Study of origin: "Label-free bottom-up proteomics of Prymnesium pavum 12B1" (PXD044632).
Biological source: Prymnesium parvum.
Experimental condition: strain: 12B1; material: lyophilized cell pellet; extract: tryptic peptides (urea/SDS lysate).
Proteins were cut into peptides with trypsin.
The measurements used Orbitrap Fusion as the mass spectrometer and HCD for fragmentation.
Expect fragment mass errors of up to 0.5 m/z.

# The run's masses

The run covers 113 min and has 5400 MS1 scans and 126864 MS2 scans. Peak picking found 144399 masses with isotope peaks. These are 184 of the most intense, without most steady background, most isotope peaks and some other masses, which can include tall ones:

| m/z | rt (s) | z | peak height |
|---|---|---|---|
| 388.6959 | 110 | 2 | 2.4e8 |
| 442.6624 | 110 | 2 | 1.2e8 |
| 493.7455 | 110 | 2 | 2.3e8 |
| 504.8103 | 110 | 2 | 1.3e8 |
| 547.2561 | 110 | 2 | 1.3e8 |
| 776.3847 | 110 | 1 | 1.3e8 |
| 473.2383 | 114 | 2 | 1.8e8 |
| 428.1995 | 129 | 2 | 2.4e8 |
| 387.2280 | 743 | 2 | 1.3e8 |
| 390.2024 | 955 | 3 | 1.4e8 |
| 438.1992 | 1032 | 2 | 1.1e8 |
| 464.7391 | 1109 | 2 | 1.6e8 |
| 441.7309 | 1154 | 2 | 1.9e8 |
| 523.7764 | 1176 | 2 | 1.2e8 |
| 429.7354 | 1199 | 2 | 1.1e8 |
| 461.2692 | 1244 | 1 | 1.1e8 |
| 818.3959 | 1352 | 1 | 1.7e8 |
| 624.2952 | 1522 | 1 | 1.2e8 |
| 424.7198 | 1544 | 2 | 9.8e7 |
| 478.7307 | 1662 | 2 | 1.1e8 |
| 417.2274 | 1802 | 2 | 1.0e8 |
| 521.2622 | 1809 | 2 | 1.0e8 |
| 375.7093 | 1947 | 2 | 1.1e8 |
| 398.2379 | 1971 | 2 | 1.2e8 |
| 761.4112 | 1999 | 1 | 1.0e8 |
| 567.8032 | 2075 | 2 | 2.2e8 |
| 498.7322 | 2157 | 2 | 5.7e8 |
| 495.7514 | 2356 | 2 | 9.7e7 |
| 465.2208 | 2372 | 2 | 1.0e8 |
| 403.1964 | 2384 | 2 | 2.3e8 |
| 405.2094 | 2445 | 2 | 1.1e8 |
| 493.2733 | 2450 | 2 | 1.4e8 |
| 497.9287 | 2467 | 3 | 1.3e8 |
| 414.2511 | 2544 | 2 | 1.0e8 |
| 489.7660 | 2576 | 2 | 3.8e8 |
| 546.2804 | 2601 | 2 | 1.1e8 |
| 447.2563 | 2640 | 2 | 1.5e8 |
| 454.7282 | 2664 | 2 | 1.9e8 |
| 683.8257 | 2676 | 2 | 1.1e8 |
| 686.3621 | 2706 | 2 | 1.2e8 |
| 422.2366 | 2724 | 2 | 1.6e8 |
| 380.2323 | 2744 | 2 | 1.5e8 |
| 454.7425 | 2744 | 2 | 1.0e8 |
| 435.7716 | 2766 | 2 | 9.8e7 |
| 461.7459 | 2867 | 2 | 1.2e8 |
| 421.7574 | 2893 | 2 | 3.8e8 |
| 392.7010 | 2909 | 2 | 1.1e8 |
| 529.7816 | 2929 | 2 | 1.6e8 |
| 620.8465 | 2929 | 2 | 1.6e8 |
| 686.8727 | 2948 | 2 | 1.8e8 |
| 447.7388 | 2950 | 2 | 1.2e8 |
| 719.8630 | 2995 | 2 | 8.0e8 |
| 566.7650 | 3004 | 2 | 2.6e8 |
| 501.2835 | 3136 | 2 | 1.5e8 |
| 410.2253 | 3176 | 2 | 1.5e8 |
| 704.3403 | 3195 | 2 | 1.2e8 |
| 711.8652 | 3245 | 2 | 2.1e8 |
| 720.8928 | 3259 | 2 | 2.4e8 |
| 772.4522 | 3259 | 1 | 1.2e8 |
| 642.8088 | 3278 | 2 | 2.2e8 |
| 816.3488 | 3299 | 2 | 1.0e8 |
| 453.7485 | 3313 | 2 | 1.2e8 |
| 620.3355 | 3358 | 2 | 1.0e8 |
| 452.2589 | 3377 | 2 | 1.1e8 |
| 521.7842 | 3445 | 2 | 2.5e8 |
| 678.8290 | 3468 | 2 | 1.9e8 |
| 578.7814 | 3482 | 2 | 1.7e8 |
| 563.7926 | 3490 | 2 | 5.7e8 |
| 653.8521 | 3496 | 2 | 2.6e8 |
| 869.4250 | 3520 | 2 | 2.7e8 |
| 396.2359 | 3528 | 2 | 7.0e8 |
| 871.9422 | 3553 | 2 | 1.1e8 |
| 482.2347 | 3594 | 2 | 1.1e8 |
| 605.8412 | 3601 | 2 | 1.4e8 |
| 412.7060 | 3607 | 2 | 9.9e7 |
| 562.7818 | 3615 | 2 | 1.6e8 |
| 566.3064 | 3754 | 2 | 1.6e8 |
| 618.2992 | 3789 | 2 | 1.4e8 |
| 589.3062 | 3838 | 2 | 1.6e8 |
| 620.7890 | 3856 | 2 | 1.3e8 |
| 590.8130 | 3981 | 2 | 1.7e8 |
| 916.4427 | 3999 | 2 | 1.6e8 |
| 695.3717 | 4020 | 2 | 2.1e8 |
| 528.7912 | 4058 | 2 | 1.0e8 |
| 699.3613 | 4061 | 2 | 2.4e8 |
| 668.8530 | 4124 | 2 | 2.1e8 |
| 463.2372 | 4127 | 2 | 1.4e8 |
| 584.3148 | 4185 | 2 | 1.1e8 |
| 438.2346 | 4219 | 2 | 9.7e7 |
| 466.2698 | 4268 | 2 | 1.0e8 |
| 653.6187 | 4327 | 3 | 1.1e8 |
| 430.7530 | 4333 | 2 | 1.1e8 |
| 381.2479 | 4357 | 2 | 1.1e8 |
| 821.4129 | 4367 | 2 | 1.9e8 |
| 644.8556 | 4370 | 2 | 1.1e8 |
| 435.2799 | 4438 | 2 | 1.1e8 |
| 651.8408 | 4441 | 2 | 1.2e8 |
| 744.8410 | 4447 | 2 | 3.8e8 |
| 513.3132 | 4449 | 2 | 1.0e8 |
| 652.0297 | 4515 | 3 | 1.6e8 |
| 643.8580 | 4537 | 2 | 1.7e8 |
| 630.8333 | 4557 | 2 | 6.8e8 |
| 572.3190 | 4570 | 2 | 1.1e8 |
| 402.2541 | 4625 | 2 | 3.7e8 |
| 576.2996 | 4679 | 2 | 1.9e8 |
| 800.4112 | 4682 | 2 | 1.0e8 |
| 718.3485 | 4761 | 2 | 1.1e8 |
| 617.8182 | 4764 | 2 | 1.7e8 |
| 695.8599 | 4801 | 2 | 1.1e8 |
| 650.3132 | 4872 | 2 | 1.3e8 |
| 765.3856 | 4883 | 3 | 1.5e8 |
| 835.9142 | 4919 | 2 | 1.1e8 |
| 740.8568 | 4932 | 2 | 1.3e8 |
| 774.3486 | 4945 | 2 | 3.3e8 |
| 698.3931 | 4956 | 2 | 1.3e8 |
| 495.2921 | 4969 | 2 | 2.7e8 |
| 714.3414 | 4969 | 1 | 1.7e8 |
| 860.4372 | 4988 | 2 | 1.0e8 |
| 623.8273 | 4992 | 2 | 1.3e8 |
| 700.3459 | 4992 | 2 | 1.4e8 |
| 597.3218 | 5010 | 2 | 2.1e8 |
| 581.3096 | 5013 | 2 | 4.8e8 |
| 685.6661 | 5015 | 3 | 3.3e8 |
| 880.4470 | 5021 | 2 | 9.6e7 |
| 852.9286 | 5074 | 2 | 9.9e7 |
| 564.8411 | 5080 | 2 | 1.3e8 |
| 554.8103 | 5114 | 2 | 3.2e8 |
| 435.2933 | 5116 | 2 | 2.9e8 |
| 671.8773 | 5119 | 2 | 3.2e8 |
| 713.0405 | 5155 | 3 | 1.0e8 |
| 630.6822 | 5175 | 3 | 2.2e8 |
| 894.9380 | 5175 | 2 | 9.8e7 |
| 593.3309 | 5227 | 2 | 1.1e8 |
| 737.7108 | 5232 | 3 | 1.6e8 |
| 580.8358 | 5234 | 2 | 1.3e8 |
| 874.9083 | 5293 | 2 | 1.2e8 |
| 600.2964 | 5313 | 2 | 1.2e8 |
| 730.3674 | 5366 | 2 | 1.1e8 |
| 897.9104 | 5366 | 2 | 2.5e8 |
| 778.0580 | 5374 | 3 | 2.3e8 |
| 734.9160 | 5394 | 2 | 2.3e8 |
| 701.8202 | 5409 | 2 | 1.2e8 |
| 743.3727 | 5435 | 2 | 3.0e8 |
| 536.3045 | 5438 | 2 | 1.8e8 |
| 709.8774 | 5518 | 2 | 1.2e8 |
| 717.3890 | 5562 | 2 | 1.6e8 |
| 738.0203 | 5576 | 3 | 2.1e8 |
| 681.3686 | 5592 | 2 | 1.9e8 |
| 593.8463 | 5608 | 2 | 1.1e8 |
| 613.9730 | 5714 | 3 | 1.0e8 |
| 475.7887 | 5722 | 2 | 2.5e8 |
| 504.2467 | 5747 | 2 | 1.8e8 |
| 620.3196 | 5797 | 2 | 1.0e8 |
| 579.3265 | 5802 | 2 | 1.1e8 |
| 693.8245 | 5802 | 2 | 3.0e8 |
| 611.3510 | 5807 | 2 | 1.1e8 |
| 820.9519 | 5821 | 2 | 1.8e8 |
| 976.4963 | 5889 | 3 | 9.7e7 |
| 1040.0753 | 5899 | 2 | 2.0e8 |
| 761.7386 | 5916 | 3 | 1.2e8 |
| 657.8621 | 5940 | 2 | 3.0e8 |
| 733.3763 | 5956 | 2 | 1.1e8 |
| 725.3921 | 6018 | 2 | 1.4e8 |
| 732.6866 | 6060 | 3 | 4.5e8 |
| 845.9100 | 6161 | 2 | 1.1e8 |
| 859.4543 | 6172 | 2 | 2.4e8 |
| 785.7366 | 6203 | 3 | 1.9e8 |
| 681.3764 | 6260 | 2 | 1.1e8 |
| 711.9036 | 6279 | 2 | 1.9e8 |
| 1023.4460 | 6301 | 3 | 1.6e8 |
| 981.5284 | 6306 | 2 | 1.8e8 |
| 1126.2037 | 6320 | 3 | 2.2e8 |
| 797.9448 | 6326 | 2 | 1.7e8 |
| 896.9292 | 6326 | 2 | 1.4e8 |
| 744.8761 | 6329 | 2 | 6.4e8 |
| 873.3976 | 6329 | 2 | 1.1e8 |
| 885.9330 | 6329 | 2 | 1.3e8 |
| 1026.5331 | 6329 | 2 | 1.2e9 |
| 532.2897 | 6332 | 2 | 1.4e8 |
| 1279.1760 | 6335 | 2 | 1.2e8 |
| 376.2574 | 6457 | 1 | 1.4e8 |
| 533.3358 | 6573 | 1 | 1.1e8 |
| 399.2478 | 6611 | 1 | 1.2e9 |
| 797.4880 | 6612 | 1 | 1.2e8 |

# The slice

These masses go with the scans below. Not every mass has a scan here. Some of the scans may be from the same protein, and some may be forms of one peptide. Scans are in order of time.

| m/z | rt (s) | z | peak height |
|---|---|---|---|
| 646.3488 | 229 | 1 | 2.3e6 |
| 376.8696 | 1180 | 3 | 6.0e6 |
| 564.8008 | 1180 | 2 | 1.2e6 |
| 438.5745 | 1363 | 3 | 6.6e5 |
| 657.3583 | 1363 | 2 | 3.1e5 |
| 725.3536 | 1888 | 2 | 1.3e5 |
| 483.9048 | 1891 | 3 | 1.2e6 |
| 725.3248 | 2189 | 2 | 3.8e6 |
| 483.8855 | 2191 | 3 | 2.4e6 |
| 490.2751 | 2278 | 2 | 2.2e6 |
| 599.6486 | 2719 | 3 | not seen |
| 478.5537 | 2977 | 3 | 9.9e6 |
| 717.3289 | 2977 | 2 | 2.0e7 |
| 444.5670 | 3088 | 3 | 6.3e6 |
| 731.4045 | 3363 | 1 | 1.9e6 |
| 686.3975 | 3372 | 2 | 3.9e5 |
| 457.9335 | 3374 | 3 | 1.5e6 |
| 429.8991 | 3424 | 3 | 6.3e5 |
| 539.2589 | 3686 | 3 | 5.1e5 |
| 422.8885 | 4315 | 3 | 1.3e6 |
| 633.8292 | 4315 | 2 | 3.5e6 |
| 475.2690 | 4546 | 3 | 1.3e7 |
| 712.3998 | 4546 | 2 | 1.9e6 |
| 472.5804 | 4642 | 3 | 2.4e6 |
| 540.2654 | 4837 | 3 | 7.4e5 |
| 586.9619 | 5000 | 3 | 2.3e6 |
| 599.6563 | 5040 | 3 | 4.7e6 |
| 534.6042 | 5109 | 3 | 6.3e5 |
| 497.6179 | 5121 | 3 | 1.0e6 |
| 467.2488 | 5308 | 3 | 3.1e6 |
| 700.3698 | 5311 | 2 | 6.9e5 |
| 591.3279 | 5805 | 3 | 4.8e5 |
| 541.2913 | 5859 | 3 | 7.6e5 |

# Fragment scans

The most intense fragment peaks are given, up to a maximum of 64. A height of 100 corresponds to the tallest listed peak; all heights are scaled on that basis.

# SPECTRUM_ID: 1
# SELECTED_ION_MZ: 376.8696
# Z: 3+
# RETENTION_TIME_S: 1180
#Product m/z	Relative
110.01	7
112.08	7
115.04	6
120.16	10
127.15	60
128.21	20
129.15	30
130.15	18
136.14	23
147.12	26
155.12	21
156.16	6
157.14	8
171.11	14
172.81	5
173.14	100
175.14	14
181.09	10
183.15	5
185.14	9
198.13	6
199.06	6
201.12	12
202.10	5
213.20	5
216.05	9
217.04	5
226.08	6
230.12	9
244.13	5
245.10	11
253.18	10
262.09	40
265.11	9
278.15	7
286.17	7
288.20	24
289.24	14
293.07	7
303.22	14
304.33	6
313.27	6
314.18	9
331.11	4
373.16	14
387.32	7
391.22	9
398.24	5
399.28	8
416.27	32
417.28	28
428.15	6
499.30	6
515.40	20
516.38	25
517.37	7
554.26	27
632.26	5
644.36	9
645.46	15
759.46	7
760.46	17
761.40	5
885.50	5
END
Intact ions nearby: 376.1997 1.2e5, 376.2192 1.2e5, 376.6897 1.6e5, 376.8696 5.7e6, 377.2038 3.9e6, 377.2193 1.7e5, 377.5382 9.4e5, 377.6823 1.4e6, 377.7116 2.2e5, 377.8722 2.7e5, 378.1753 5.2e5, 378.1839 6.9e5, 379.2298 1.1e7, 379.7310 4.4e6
Fragment annotation:
- a2, 127.15
- y3, 416.27
- y1-H2O, 129.15
- y1, 147.12
- b2, 155.12
- y4, 515.40
- y2, 303.22
- y5, 644.36
- y3-NH3, 399.28
- y6, 759.46
Proposed sequence: GPTNDEVLRK [0.90]; alternatively EASAAVVAGTPR [0.05]
More than one sequence is compatible with the scan.

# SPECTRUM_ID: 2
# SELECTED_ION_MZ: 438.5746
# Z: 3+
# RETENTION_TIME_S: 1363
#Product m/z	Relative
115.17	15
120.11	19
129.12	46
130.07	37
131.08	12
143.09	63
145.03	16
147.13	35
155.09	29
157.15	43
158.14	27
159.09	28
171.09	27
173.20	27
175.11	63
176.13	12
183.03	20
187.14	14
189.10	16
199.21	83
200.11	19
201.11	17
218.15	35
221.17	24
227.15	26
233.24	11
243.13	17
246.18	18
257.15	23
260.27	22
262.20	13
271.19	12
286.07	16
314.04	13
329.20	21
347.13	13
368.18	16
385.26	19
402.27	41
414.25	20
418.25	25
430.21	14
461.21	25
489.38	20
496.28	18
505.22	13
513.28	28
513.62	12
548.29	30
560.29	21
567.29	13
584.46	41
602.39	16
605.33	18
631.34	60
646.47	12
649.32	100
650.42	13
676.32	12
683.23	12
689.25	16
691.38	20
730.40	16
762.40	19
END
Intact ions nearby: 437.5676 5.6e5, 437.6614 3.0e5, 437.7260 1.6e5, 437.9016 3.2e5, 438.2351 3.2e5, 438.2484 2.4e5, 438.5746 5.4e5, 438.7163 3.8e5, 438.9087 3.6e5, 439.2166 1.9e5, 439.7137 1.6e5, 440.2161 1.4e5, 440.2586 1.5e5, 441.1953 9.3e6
Fragment annotation:
- y7, 631.34
- y1-H2O, 129.12
- b13²⁺ or b6, 584.46
- y2, 218.15
- y1, 147.13
- b5, 513.28
- y4, 418.25
- b5²⁺, 257.15
- y6, 560.29
- y3-H2O, 329.20
- y5, 489.38
- b4, 385.26
- b5-NH3, 496.28
- b4-NH3, 368.18
- y8, 730.40
- y3, 347.13
- b6-NH3, 567.29
- b3, 271.19
Proposed sequence: KAANQAVAAAAEAK [0.99]

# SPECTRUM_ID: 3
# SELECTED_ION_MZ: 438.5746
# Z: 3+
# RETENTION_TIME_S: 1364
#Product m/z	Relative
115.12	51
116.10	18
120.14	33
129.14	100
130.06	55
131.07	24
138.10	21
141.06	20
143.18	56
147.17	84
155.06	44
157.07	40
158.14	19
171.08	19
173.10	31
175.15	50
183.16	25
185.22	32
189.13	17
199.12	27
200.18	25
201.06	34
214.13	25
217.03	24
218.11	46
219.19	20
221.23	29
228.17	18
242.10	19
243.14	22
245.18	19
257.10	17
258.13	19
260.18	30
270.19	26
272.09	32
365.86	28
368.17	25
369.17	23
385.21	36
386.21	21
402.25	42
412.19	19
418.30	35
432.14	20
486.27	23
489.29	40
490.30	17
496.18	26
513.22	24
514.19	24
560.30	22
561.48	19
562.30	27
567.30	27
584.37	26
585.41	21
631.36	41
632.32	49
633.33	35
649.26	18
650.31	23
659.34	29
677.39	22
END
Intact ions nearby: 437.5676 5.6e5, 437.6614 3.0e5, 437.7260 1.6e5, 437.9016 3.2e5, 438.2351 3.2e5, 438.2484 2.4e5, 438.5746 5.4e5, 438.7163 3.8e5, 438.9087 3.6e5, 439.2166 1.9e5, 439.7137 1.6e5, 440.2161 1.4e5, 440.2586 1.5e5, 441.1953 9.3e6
Same precursor as scan 2 and at about the same time. The peaks in common include scan 2's b4, b5, y1, y2, y4, y5, y6 and y7.
Fragment annotation:
- y1-H2O, 129.14
- y1, 147.17
- y2, 218.11
- y7, 631.36
- y5, 489.29
- b4, 385.21
- y4, 418.30
- y8²⁺, 365.86
- b6-NH3, 567.30
- b6 or b13²⁺, 584.37
- b2-NH3, 183.16
- b4-NH3, 368.17
- b5, 513.22
- y6, 560.30
- y5²⁺, 245.18
- y5 isotope, 490.30
Proposed sequence: KAANQAVAAAAEAK [0.99]

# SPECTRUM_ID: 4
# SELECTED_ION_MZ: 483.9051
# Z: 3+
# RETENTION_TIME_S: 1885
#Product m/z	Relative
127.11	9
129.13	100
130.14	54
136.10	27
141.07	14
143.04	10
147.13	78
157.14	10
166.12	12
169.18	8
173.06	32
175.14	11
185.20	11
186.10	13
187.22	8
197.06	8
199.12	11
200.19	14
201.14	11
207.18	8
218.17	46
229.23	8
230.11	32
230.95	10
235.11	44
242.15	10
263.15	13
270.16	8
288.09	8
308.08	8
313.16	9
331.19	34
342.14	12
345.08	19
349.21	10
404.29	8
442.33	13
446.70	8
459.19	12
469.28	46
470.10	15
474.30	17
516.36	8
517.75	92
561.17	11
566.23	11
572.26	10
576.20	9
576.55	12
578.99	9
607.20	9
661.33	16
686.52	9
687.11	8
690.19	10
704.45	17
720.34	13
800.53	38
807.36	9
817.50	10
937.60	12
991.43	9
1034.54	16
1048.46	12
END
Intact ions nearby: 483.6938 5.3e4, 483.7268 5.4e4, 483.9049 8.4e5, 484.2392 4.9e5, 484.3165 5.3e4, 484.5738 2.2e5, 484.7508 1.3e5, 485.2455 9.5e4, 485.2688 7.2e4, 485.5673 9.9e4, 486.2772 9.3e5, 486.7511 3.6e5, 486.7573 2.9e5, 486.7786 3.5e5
Fragment annotation:
- b2, 129.13
- y9²⁺, 517.75
- y1, 147.13
- y2, 218.17
- y8²⁺, 469.28
- y7, 800.53
- y3, 331.19
- y4²⁺, 230.11
- y12²⁺, 661.33
- y9, 1034.54
- y2-H2O, 200.19
- b3, 186.10
- y4, 459.19
- y3²⁺, 166.12
- y8, 937.60
- y13²⁺, 690.19
- y5, 572.26
- b10, 991.43
- y3-H2O or y8³⁺, 313.16
- y6, 686.52
Proposed sequence: AGGDDPHNNLQLAK [0.99]

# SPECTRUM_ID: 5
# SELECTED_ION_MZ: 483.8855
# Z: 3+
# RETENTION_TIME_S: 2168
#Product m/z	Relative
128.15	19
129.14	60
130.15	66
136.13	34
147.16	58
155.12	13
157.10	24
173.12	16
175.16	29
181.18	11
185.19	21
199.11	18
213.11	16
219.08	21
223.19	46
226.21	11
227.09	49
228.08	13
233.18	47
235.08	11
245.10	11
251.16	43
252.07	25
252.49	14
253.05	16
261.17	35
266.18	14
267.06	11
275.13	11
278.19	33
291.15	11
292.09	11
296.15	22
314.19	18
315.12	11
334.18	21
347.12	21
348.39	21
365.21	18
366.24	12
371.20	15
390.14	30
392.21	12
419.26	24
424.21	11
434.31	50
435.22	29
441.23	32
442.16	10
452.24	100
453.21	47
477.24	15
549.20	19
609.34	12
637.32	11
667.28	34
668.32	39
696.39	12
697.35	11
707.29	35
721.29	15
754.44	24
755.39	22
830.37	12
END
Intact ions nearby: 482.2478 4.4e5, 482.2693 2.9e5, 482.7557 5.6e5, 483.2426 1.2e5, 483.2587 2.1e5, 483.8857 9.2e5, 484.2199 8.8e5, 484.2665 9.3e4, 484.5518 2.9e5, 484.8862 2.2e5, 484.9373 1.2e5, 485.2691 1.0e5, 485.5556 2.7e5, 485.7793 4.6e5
Fragment annotation:
- b4, 452.24
- y1-H2O, 129.14
- y1, 147.16
- b4²⁺, 227.09
- b2-H2O, 233.18
- a2, 223.19
- b2, 251.16
- y5, 667.28
- imm(Y), 136.13
- y2, 278.19
- y3, 441.23
- y6, 754.44
- y5²⁺, 334.18
- b5, 549.20
- b3, 365.21
- b7²⁺, 392.21
- b6, 696.39
- y3-NH3 or a4, 424.21
- b5²⁺, 275.13
- y3 isotope, 442.16
Proposed sequence: HINSPM(+15.99)SPEYMK [0.99]

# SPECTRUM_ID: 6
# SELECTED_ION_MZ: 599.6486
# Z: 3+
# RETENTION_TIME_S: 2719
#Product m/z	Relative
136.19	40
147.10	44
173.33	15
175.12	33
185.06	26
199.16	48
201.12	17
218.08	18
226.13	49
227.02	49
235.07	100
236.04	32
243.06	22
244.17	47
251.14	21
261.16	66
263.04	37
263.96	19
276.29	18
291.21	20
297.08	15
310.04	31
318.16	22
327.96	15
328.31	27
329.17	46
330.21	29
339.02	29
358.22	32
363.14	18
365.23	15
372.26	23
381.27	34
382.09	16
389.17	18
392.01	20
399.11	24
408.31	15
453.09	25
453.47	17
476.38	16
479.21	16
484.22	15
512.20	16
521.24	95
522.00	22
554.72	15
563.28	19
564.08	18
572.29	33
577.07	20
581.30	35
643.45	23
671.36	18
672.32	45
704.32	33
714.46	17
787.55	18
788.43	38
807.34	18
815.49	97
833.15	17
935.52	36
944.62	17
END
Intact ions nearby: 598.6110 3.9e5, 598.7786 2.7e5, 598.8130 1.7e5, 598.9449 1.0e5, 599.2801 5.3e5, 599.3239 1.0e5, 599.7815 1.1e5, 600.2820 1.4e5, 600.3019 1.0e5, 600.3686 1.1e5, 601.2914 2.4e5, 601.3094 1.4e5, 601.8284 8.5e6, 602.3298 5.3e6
Fragment annotation:
- y3, 329.17
- b5, 581.30
- y1, 175.12
- b3, 328.31
- b5²⁺, 291.21
- y5, 563.28
- y10²⁺, 512.20
- b4, 484.22
Proposed sequence: (+42.01)-STPRPPPVSTTAPHGPR [0.99]

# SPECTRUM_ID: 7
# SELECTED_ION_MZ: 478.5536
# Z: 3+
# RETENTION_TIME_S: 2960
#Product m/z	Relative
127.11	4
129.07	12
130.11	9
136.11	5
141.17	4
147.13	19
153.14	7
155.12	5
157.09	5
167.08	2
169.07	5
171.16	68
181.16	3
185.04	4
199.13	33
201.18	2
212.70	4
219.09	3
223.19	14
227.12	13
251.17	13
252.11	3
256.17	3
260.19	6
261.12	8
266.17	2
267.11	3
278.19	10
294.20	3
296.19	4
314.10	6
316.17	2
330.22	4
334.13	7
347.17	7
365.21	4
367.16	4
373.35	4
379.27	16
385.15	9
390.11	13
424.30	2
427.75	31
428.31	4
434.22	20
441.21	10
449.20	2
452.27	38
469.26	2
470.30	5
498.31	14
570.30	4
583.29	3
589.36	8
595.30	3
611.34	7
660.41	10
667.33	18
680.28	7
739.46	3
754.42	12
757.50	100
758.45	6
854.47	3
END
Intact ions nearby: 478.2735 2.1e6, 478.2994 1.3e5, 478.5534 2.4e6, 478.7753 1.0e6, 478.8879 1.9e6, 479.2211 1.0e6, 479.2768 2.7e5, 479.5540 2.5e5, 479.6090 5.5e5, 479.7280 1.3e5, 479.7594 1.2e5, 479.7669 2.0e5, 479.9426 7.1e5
Relative to scan 5, the neutral mass is about 16.00 Da lighter. Shared peaks include scan 5's b2, b3, b4, y1, y2, y3, y5 and y6. Moved by the same mass: that scan's b6 to 680.28.
Fragment annotation:
- b4, 452.27
- b4-H2O or y7-H2O²⁺, 434.22
- y1, 147.13
- y5, 667.33
- a2, 223.19
- b2, 251.17
- y6, 754.42
- y1-H2O, 129.07
- y3, 441.21
- y2, 278.19
- y2-NH3, 261.12
- b6, 680.28
- b3-H2O, 347.17
- y2-H2O, 260.19
- imm(Y), 136.11
- y4, 570.30
- b3, 365.21
Proposed sequence: HINSPMSPEYMK [0.99]

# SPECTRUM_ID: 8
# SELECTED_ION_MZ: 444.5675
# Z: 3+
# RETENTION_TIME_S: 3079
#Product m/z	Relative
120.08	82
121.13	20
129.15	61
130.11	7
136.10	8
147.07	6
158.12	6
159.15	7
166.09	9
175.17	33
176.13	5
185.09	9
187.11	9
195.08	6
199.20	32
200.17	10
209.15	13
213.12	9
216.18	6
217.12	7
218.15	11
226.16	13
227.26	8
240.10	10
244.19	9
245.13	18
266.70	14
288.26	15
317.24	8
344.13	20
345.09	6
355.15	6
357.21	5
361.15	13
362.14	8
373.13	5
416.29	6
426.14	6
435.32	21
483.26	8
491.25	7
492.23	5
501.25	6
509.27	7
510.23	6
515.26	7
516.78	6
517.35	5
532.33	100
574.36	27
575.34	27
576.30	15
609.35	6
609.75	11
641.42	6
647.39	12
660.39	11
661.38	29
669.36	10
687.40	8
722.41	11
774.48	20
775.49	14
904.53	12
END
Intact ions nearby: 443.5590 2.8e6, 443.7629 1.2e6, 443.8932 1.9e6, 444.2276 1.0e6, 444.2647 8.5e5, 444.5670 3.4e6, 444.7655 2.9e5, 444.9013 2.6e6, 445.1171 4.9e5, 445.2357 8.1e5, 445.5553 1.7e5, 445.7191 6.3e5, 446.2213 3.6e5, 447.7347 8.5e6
Fragment annotation:
- y4, 532.33
- imm(F), 120.08
- y1, 175.17
- y9²⁺, 574.36
- y3, 435.32
- y2, 288.26
- y4²⁺, 266.70
- y5, 647.39
- y7, 904.53
- y3²⁺, 218.15
- y10²⁺, 609.75
- b2, 185.09
- y8²⁺, 516.78
- y1-NH3, 158.12
Proposed sequence: (+42.01)-AADKEKDPFLR [0.99]

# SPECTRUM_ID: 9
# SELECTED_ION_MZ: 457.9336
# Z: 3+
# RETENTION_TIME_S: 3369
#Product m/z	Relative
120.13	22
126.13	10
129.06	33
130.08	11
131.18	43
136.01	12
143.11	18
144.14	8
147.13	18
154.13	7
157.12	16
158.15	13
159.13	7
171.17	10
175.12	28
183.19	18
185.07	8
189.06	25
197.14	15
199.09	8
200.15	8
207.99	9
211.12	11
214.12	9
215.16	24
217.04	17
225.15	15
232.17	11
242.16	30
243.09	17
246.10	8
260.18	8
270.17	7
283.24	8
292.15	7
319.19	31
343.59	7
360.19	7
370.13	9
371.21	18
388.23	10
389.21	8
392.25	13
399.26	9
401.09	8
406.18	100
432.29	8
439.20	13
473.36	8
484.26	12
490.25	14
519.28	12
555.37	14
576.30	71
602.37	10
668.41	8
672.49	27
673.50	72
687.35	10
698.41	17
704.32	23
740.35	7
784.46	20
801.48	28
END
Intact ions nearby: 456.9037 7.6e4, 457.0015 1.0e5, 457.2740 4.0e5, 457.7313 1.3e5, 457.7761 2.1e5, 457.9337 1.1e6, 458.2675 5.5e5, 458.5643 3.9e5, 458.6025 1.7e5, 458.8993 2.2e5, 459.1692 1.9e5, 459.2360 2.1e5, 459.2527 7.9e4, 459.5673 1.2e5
Fragment annotation:
- y4, 406.18
- y6, 576.30
- y3, 319.19
- b2, 242.16
- y1, 175.12
- y7, 704.32
- b3, 371.21
- y1-H2O, 157.12
- b2-NH3, 225.15
- y5, 519.28
- b4, 484.26
- y2, 232.17
- y8²⁺ or y4-H2O, 388.23
- y7-NH3, 687.35
- y2-H2O or a2, 214.12
- y5²⁺, 260.18
- b6, 668.41
- y7-H2O²⁺, 343.59
Proposed sequence: LKELLAQGISSGR [0.99]

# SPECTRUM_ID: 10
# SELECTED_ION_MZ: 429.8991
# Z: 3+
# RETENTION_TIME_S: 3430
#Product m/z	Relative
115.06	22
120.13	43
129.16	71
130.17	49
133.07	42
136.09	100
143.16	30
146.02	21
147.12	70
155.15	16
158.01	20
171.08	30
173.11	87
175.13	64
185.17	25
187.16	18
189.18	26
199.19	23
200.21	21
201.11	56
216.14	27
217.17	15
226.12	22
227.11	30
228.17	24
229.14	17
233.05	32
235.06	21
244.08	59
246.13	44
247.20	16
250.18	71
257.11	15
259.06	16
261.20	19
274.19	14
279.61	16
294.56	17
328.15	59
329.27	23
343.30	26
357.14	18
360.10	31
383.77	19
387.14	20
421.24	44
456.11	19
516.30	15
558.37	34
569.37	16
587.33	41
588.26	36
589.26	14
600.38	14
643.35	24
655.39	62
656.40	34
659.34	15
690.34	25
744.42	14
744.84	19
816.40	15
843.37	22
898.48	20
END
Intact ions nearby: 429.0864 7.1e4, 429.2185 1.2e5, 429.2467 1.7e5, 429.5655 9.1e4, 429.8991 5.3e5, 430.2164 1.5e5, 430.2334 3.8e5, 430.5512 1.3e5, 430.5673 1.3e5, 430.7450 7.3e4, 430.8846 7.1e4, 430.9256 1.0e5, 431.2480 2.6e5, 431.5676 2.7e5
Fragment annotation:
- a2, 173.11
- y1-H2O, 129.16
- y1, 147.12
- b2, 201.11
- y2, 246.13
- b5, 587.33
- b3, 357.14
- y5²⁺ or b5²⁺, 294.56
- y7, 816.40
Proposed sequence: TVRDDLDQVVK [0.90]; alternatively LITSTVGTDGAPR [0.05]
More than one sequence is compatible with the scan.

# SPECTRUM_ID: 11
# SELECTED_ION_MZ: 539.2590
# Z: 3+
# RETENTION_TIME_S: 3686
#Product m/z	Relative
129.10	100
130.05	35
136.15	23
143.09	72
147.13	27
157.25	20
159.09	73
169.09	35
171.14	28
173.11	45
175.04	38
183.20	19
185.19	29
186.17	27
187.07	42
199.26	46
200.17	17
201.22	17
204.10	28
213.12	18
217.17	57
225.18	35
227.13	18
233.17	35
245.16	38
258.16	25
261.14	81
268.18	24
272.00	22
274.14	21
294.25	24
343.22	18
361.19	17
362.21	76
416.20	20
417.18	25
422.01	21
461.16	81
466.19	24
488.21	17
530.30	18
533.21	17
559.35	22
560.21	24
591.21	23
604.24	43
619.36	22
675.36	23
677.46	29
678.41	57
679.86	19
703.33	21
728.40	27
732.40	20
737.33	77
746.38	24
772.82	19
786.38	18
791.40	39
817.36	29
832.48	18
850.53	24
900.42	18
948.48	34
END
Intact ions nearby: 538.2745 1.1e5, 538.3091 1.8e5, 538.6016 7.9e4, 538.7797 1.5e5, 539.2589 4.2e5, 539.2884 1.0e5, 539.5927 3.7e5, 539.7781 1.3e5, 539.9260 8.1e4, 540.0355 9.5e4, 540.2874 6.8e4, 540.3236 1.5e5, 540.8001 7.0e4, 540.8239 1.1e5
Fragment annotation:
- y1-H2O, 129.10
- y5, 461.16
- y3, 261.14
- y14²⁺, 737.33
- y4, 362.21
- imm(W), 159.09
- b2, 143.09
- b13²⁺, 678.41
- y10, 948.48
- y2, 204.10
- y8-H2O or y14-H2O²⁺, 728.40
- y1, 147.13
- y9²⁺, 417.18
- b3, 258.16
- y8, 746.38
- y7, 675.36
- a4, 416.20
- y15²⁺, 772.82
- y13²⁺, 679.86
- precursor-H2O³⁺, 533.21
Proposed sequence: AADWSHDSATLVTGGK [0.99]

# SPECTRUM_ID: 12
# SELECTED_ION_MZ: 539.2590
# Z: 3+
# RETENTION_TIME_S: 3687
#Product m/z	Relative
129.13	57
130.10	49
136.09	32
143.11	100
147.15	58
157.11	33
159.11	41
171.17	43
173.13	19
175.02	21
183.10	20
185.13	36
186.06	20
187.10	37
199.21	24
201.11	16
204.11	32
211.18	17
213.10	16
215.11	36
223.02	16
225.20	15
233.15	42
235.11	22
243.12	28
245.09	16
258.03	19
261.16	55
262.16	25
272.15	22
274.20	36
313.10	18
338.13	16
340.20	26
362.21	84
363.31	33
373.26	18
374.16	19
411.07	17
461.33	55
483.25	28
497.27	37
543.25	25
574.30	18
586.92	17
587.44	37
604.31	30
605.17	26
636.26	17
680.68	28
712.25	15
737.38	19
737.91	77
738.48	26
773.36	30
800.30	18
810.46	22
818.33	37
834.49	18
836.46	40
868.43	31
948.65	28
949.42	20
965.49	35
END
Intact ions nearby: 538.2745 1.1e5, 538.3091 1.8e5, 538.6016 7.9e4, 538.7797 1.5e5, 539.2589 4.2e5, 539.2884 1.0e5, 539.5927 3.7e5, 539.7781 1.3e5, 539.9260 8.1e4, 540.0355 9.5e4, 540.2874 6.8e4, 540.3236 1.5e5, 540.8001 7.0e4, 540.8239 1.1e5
The same precursor as scan 11 and at about the same time. Shared peaks include that scan's b3, y1, y2, y3, y4, y5, y10 and y14²⁺.
Fragment annotation:
- b2, 143.11
- y4, 362.21
- y1, 147.15
- y1-H2O, 129.13
- y3, 261.16
- y5, 461.33
- imm(W), 159.11
- y2, 204.11
- y15²⁺, 773.36
- y3-H2O, 243.12
- y10, 948.65
- y11²⁺, 543.25
- y14²⁺, 737.38
- b3, 258.03
- y6, 574.30
- y12²⁺, 586.92
Proposed sequence: AADWSHDSATLVTGGK [0.99]

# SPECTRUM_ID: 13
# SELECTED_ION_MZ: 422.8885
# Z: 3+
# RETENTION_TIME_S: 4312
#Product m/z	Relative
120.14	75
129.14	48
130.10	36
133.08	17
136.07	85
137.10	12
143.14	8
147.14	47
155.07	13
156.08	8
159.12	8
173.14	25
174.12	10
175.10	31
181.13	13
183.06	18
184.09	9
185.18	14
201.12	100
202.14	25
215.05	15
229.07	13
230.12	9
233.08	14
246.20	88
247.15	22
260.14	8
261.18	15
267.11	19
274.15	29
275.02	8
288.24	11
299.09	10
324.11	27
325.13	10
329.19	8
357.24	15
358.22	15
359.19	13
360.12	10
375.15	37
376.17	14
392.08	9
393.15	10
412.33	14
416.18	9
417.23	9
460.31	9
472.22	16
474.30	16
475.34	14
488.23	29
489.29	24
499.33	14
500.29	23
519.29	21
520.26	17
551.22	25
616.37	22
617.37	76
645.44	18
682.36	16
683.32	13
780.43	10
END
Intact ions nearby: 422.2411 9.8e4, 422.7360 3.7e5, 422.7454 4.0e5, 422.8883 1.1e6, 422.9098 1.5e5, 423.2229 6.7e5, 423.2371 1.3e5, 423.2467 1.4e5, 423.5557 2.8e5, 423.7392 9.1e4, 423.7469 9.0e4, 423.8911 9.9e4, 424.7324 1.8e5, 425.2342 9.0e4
Fragment annotation:
- y2, 246.20
- imm(Y), 136.07
- y1-H2O, 129.14
- y1, 147.14
- b3, 375.15
- b4, 488.23
- y4, 519.29
- y5, 682.36
- b3 isotope, 376.17
- b2, 260.14
Proposed sequence: KMDIPYC(+57.02)IVK [0.99]

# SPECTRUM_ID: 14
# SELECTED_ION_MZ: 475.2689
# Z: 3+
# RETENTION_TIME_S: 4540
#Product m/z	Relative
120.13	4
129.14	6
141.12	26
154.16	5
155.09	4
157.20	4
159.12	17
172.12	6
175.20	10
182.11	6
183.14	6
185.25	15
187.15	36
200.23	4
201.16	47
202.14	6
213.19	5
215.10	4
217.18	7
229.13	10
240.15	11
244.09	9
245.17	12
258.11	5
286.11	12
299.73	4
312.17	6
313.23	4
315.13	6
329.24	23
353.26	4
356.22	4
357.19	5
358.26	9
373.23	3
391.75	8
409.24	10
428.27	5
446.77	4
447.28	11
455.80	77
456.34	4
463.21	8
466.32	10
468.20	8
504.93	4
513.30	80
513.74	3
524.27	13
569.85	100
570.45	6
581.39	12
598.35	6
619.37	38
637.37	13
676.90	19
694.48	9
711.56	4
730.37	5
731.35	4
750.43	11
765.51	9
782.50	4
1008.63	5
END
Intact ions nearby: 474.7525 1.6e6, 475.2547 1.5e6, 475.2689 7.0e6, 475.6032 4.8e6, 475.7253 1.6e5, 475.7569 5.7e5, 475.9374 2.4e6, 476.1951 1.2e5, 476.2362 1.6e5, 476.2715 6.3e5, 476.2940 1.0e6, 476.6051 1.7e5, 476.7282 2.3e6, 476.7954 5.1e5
Fragment annotation:
- y10²⁺, 569.85
- y9²⁺, 513.30
- y8²⁺, 455.80
- y11²⁺, 619.37
- b2, 187.15
- y3, 329.24
- y12²⁺, 676.90
- a2, 159.12
- y5-NH3, 581.39
- b3, 286.11
- y1, 175.20
- y6-NH3, 694.48
- y7-NH3, 765.51
- y7²⁺, 391.75
- y3-NH3, 312.17
- y5, 598.35
- b7²⁺, 357.19
- y1-H2O, 157.20
- y7, 782.50
- y6, 711.56
- y6²⁺, 356.22
Proposed sequence: ADVLDQALLRPGR [0.99]

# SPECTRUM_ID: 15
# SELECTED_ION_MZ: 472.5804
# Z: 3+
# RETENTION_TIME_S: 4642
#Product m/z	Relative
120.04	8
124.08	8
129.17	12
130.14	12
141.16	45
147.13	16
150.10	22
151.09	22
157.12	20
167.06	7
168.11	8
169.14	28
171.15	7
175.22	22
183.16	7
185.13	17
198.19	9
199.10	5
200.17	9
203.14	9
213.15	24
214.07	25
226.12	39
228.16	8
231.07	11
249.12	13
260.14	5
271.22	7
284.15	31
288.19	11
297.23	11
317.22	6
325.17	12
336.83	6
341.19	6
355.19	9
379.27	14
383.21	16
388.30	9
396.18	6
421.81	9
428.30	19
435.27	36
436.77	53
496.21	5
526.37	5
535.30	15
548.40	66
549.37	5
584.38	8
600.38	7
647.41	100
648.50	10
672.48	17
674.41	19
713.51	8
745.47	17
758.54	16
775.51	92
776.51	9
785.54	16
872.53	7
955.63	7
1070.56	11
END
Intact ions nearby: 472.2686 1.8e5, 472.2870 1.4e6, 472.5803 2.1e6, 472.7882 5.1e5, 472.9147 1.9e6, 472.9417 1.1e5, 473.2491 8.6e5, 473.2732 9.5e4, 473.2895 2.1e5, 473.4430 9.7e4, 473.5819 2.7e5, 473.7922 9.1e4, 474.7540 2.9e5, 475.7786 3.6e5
Fragment annotation:
- y6, 672.48
- y7, 785.54
- y1, 147.13
- y5, 535.30
- b2, 249.12
- y1-H2O, 129.17
- y10, 1070.56
- y4, 388.30
- imm(F), 120.04
- y11²⁺, 584.38
- y9, 955.63
- y6²⁺, 336.83
- y3, 317.22
- y2, 260.14
Proposed sequence: TM(+15.99)PDAVIHFAGLK [0.90]

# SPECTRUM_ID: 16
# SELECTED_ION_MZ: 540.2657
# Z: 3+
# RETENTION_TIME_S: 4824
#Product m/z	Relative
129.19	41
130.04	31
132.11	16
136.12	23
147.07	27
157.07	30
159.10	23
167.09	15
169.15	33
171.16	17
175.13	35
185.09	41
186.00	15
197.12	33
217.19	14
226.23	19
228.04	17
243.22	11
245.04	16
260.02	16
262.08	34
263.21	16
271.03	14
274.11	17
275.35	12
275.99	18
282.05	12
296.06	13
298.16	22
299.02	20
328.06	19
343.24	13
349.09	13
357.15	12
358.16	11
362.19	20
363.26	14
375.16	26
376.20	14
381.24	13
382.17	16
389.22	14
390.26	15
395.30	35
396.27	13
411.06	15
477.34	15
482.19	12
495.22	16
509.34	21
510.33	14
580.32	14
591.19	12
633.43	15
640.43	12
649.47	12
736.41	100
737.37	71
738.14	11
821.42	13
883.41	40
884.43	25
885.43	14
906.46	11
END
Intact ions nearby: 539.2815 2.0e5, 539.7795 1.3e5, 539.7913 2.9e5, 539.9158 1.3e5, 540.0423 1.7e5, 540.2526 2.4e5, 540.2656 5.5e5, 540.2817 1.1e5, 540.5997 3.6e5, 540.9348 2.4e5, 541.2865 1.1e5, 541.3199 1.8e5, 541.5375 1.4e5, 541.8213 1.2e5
Fragment annotation:
- b7 or y6, 736.41
- y7 or b8, 883.41
- y2, 262.08
- a2, 169.15
- b2, 197.12
- y1, 147.07
- y3, 375.16
- y2-NH3, 245.04
- a6, 580.32
- b4, 381.24
- y3-H2O, 357.15
Proposed sequence: VPPSINQFSNC(+57.02)LDK [0.99]

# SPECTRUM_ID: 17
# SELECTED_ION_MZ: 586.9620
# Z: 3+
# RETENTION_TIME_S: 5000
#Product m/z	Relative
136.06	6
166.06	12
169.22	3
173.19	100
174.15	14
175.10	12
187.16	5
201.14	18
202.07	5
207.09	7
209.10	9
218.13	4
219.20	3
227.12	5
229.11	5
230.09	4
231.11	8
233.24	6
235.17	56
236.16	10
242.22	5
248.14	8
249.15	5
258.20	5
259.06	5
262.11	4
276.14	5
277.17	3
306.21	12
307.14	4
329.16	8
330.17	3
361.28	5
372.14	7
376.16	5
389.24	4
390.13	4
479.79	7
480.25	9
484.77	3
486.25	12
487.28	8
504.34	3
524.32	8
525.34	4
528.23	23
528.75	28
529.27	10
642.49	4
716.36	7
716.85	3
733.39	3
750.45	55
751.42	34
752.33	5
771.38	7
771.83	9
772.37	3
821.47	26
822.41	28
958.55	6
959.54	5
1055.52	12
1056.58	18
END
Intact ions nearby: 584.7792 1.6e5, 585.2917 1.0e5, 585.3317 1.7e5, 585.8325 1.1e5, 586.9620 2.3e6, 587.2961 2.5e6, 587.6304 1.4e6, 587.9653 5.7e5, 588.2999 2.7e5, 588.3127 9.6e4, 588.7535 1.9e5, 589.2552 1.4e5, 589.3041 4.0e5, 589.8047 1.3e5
Fragment annotation:
- a2, 173.19
- y6, 750.45
- y6 isotope, 751.42
- y9²⁺, 528.75
- y7, 821.47
- b2, 201.14
- y1, 175.10
- y9, 1055.52
- y4, 524.32
- b3, 329.16
- y8²⁺, 479.79
- imm(Y), 136.06
- y8, 958.55
- y3, 361.28
- y2, 262.11
- y11²⁺, 642.49
- y6-NH3, 733.39
Proposed sequence: SLQFLDPHAPEYVSR [0.99]

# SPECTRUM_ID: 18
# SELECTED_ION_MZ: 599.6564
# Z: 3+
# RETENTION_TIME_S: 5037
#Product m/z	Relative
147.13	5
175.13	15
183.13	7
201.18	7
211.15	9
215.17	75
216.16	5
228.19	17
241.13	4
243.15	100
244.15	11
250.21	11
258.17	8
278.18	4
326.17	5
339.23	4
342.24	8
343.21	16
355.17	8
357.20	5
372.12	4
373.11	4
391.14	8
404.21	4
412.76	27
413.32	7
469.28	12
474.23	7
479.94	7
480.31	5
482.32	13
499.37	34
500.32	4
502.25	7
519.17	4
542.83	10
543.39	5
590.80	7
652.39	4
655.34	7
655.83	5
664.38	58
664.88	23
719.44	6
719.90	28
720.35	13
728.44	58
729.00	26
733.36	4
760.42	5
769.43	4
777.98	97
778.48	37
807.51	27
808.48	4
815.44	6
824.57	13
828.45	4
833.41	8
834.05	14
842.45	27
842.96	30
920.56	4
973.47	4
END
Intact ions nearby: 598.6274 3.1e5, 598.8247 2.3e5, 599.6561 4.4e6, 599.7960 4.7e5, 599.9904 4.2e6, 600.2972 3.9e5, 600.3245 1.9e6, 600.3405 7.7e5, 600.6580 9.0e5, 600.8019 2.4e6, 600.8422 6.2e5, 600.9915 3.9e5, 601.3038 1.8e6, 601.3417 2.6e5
Fragment annotation:
- b2, 243.15
- y13²⁺, 777.98
- a2, 215.17
- y11²⁺, 664.38
- y4, 499.37
- y7²⁺, 412.76
- y14²⁺ or b7-H2O, 842.45
- y2-H2O, 228.19
- y3, 343.21
- y1, 175.13
- y4-NH3, 482.32
- y7, 824.57
- y8²⁺, 469.28
- y4²⁺, 250.21
- y9²⁺, 542.83
- b3, 342.24
- y3-NH3, 326.17
- y8-NH3, 920.56
- y4 isotope, 500.32
- b8, 973.47
Proposed sequence: IEVQENFLPLDRPAR [0.99]

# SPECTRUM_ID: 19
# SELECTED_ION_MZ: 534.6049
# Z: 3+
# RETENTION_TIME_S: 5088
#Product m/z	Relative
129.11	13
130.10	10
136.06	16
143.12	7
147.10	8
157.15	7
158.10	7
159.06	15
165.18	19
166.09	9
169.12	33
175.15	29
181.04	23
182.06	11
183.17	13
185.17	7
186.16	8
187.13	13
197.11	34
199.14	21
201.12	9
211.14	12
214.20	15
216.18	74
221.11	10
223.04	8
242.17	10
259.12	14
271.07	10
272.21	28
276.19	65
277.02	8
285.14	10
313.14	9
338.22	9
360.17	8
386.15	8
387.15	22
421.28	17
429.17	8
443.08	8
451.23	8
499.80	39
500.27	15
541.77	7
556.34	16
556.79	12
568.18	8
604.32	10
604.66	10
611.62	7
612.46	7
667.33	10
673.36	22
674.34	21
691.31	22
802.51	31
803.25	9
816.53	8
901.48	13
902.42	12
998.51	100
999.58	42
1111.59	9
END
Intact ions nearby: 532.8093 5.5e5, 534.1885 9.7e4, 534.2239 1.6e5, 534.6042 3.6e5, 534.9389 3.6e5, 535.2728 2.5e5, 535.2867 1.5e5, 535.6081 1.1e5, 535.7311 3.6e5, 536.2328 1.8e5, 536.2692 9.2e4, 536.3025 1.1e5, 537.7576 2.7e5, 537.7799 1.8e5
Fragment annotation:
- y8, 998.51
- b2, 216.18
- y8 isotope, 999.58
- y8²⁺, 499.80
- y6, 802.51
- y1, 175.15
- y5, 673.36
- b2-NH3, 199.14
- y3, 421.28
- y9²⁺, 556.34
- y7, 901.48
- y3²⁺, 211.14
- b5, 604.32
- y9, 1111.59
- y7²⁺, 451.23
- y1-H2O, 157.15
Proposed sequence: SQFQLPVEHDFVR [0.99]

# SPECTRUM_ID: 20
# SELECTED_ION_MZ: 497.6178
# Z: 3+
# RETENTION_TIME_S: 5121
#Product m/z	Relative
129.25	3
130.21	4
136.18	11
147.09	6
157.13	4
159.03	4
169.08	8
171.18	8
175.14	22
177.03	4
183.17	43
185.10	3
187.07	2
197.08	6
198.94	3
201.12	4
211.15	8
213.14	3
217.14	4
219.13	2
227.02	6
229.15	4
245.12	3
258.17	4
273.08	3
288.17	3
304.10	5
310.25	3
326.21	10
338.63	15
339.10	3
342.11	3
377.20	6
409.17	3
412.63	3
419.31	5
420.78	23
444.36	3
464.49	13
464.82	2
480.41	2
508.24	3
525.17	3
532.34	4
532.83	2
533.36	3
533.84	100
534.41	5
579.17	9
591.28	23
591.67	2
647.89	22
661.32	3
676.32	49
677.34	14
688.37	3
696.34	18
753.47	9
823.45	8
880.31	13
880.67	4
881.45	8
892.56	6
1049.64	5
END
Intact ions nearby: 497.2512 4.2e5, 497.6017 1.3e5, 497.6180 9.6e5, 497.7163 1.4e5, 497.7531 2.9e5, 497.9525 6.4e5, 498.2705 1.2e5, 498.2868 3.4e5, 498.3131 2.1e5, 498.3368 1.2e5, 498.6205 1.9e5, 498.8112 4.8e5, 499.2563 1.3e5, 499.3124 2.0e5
Fragment annotation:
- y8²⁺, 533.84
- y9²⁺, 591.28
- y6²⁺, 420.78
- y1, 175.14
- y10²⁺, 647.89
- y11²⁺, 696.34
- b6²⁺, 326.21
- y6-NH3, 823.45
- a2, 169.08
- b2, 197.08
- b7²⁺, 419.31
- imm(W), 159.03
- y1-H2O, 157.13
- y2, 288.17
- b3, 310.25
Proposed sequence: VPIDPEWRPILR [0.99]

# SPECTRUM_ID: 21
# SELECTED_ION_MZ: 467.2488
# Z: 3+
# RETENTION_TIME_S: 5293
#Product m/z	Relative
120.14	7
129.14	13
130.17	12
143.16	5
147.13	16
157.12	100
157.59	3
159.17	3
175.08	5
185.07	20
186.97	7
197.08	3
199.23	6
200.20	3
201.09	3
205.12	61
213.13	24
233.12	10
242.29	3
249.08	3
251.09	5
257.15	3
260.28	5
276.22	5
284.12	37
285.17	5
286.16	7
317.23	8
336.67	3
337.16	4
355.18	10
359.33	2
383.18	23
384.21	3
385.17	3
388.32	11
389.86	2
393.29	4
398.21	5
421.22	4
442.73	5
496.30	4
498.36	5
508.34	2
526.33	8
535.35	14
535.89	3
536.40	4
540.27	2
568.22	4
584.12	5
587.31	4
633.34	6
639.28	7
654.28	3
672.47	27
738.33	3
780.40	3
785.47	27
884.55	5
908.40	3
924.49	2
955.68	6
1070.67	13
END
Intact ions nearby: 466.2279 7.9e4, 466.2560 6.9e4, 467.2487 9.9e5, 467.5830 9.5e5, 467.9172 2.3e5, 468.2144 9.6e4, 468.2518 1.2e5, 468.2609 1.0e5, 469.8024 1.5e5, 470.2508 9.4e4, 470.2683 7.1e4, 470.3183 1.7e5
Against scan 15, this peptide measures about 15.99 Da lighter. Recurring here: scan 15's y3, y4, y5, y6, y6²⁺, y7, y9 and y10. Moved by the same mass: scan 15's b2 to 233.12.
Fragment annotation:
- a2, 205.12
- y7, 785.47
- y6, 672.47
- y1, 147.13
- y5, 535.35
- y10, 1070.67
- y1-H2O, 129.14
- y4, 388.32
- b2, 233.12
- y3, 317.23
- imm(F), 120.14
- y9, 955.68
- y8, 884.55
- y8²⁺, 442.73
- y2, 260.28
- y7²⁺, 393.29
- y3²⁺, 159.17
- y10²⁺, 535.89
- y6²⁺, 336.67
Proposed sequence: TMPDAVIHFAGLK [0.99]

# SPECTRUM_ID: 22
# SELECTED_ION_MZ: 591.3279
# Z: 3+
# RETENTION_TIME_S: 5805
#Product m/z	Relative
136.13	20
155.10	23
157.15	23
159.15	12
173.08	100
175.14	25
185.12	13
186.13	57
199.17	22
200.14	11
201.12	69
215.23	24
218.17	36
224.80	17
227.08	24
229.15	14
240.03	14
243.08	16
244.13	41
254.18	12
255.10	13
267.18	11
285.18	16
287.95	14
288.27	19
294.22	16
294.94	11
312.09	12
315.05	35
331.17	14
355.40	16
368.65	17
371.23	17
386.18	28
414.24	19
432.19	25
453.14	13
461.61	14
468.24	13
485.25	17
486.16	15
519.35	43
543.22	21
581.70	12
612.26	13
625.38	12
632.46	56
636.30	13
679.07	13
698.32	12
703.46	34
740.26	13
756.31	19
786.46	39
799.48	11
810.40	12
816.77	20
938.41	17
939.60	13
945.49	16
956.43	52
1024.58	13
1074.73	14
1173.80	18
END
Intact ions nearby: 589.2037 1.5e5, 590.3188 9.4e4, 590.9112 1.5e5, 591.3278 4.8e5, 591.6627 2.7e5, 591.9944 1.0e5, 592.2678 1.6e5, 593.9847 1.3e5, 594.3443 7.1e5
Fragment annotation:
- a2, 173.08
- b2, 201.12
- y6, 632.46
- b9, 956.43
- y5, 519.35
- y15²⁺, 786.46
- y2, 218.17
- b3, 315.05
- y7, 703.46
- y4, 432.19
- b4 or b8²⁺, 414.24
- y11, 1173.80
- y9, 945.49
- y10, 1074.73
- y3, 331.17
- b7, 698.32
- y8-NH3 or a8, 799.48
Proposed sequence: AENVGKVEELALSTLAK [0.99]

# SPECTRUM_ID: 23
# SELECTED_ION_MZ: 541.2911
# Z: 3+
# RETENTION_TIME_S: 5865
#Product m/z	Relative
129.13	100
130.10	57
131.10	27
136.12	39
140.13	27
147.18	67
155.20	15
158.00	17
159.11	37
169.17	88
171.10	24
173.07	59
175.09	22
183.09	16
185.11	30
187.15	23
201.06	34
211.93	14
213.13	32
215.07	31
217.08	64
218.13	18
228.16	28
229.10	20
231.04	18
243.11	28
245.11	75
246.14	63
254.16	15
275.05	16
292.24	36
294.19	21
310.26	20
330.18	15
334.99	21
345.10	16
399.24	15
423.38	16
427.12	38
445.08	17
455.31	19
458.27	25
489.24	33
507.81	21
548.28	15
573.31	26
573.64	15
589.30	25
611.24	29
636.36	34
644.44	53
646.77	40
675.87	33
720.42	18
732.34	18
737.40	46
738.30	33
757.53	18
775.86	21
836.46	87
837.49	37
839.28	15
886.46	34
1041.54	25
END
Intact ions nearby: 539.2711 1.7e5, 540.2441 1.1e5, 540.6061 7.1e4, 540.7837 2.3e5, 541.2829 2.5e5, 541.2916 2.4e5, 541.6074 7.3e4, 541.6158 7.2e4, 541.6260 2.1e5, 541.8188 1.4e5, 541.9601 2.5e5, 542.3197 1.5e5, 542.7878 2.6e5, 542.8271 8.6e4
Fragment annotation:
- y1-H2O, 129.13
- y1, 147.18
- y6, 644.44
- y11²⁺, 646.77
- imm(Y), 136.12
- y8, 886.46
- b2-H2O, 213.13
- y2-H2O, 228.16
- y5, 573.31
- y4, 458.27
- y10²⁺, 589.30
- y9²⁺, 507.81
- y7, 757.53
- b2, 231.04
- b4, 445.08
- y3, 345.10
- b3, 330.18
Proposed sequence: ETVDYKELADLVVK [0.99]

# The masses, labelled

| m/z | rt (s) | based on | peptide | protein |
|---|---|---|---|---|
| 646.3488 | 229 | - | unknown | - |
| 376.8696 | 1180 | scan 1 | GPTNDEVLRK | Uncharacterized protein (A0AB34K3Q1) |
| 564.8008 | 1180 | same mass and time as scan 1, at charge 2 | GPTNDEVLRK | Uncharacterized protein (A0AB34K3Q1) |
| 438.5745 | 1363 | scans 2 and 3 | KAANQAVAAAAEAK | Eukaryotic translation initiation factor 3 subunit C (A0AB34JWN6) |
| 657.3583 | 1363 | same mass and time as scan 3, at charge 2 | KAANQAVAAAAEAK | Eukaryotic translation initiation factor 3 subunit C (A0AB34JWN6) |
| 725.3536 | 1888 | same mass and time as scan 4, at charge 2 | AGGDDPHNNLQLAK | Transcriptional regulatory protein (A0AB34JL21) |
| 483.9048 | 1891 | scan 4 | AGGDDPHNNLQLAK | Transcriptional regulatory protein (A0AB34JL21) |
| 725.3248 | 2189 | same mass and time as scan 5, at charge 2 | HINSPM(+15.99)SPEYMK | GapC-I |
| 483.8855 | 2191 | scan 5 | HINSPM(+15.99)SPEYMK | GapC-I |
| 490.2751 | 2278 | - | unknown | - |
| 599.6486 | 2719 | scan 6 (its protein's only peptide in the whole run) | (+42.01)-STPRPPPVSTTAPHGPR | Uncharacterized protein (A0AB34IWW6) (rests on one peptide) |
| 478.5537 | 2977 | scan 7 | HINSPMSPEYMK | GapC-I |
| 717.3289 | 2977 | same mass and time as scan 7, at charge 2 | HINSPMSPEYMK | GapC-I |
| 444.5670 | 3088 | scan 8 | (+42.01)-AADKEKDPFLR | NAD-dependent epimerase/dehydratase domain-containing protein (A0AB34J0P3) |
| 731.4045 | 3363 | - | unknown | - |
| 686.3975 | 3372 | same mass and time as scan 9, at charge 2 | LKELLAQGISSGR | Eukaryotic translation initiation factor 3 subunit C (A0AB34JWN6) |
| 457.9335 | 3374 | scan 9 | LKELLAQGISSGR | Eukaryotic translation initiation factor 3 subunit C (A0AB34JWN6) |
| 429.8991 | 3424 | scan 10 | TVRDDLDQVVK | - |
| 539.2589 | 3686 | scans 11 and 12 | AADWSHDSATLVTGGK | Serine-threonine kinase receptor-associated protein (A0AB34JUW2) |
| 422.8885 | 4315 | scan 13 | KMDIPYC(+57.02)IVK | 60S ribosomal protein L7a (A0AB34J8A0) |
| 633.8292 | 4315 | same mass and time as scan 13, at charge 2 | KMDIPYC(+57.02)IVK | 60S ribosomal protein L7a (A0AB34J8A0) |
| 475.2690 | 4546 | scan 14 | ADVLDQALLRPGR | AAA+ ATPase domain-containing protein (A0AB34J1D8) |
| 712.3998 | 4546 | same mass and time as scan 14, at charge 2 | ADVLDQALLRPGR | AAA+ ATPase domain-containing protein (A0AB34J1D8) |
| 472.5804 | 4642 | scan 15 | TM(+15.99)PDAVIHFAGLK | UDP-glucose 4-epimerase (A0AB34IWI2) |
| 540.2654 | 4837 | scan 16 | VPPSINQFSNC(+57.02)LDK | 60S ribosomal protein L7a (A0AB34J8A0) |
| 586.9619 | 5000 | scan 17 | SLQFLDPHAPEYVSR | Eukaryotic translation initiation factor 3 subunit C (A0AB34JWN6) |
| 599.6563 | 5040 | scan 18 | IEVQENFLPLDRPAR | 4-hydroxy-3-methylbut-2-enyl diphosphate reductase (A0AB34JCY7) |
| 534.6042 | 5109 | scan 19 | SQFQLPVEHDFVR | Sulfotransferase domain-containing protein (A0AB34IUD0) |
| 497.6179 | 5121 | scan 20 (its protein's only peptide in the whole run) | VPIDPEWRPILR | Glutaredoxin domain-containing protein (A0AB34JKJ3) (rests on one peptide) |
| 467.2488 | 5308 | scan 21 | TMPDAVIHFAGLK | UDP-glucose 4-epimerase (A0AB34IWI2) |
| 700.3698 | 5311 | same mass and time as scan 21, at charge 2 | TMPDAVIHFAGLK | UDP-glucose 4-epimerase (A0AB34IWI2) |
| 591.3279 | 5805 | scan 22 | AENVGKVEELALSTLAK | Peptidase M16C associated domain-containing protein (A0AB34K3E1) |
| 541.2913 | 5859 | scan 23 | ETVDYKELADLVVK | AAA+ ATPase domain-containing protein (A0AB34J1D8) |

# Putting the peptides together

- Scans 2, 3, 9 and 17: 3 peptides of Eukaryotic translation initiation factor 3 subunit C (AB1Y20_020245, A0AB34JWN6). These scans cover residues 396-410, 523-536 and 647-659 of its 985 residues.
- Scans 13 and 16: 2 peptides of 60S ribosomal protein L7a (AB1Y20_004130, A0AB34J8A0). These scans cover residues 79-92 and 180-189 of its 271 residues.
- Scans 14 and 23: 2 peptides of AAA+ ATPase domain-containing protein (AB1Y20_006266, A0AB34J1D8). These scans cover residues 351-363 and 633-646 of its 667 residues.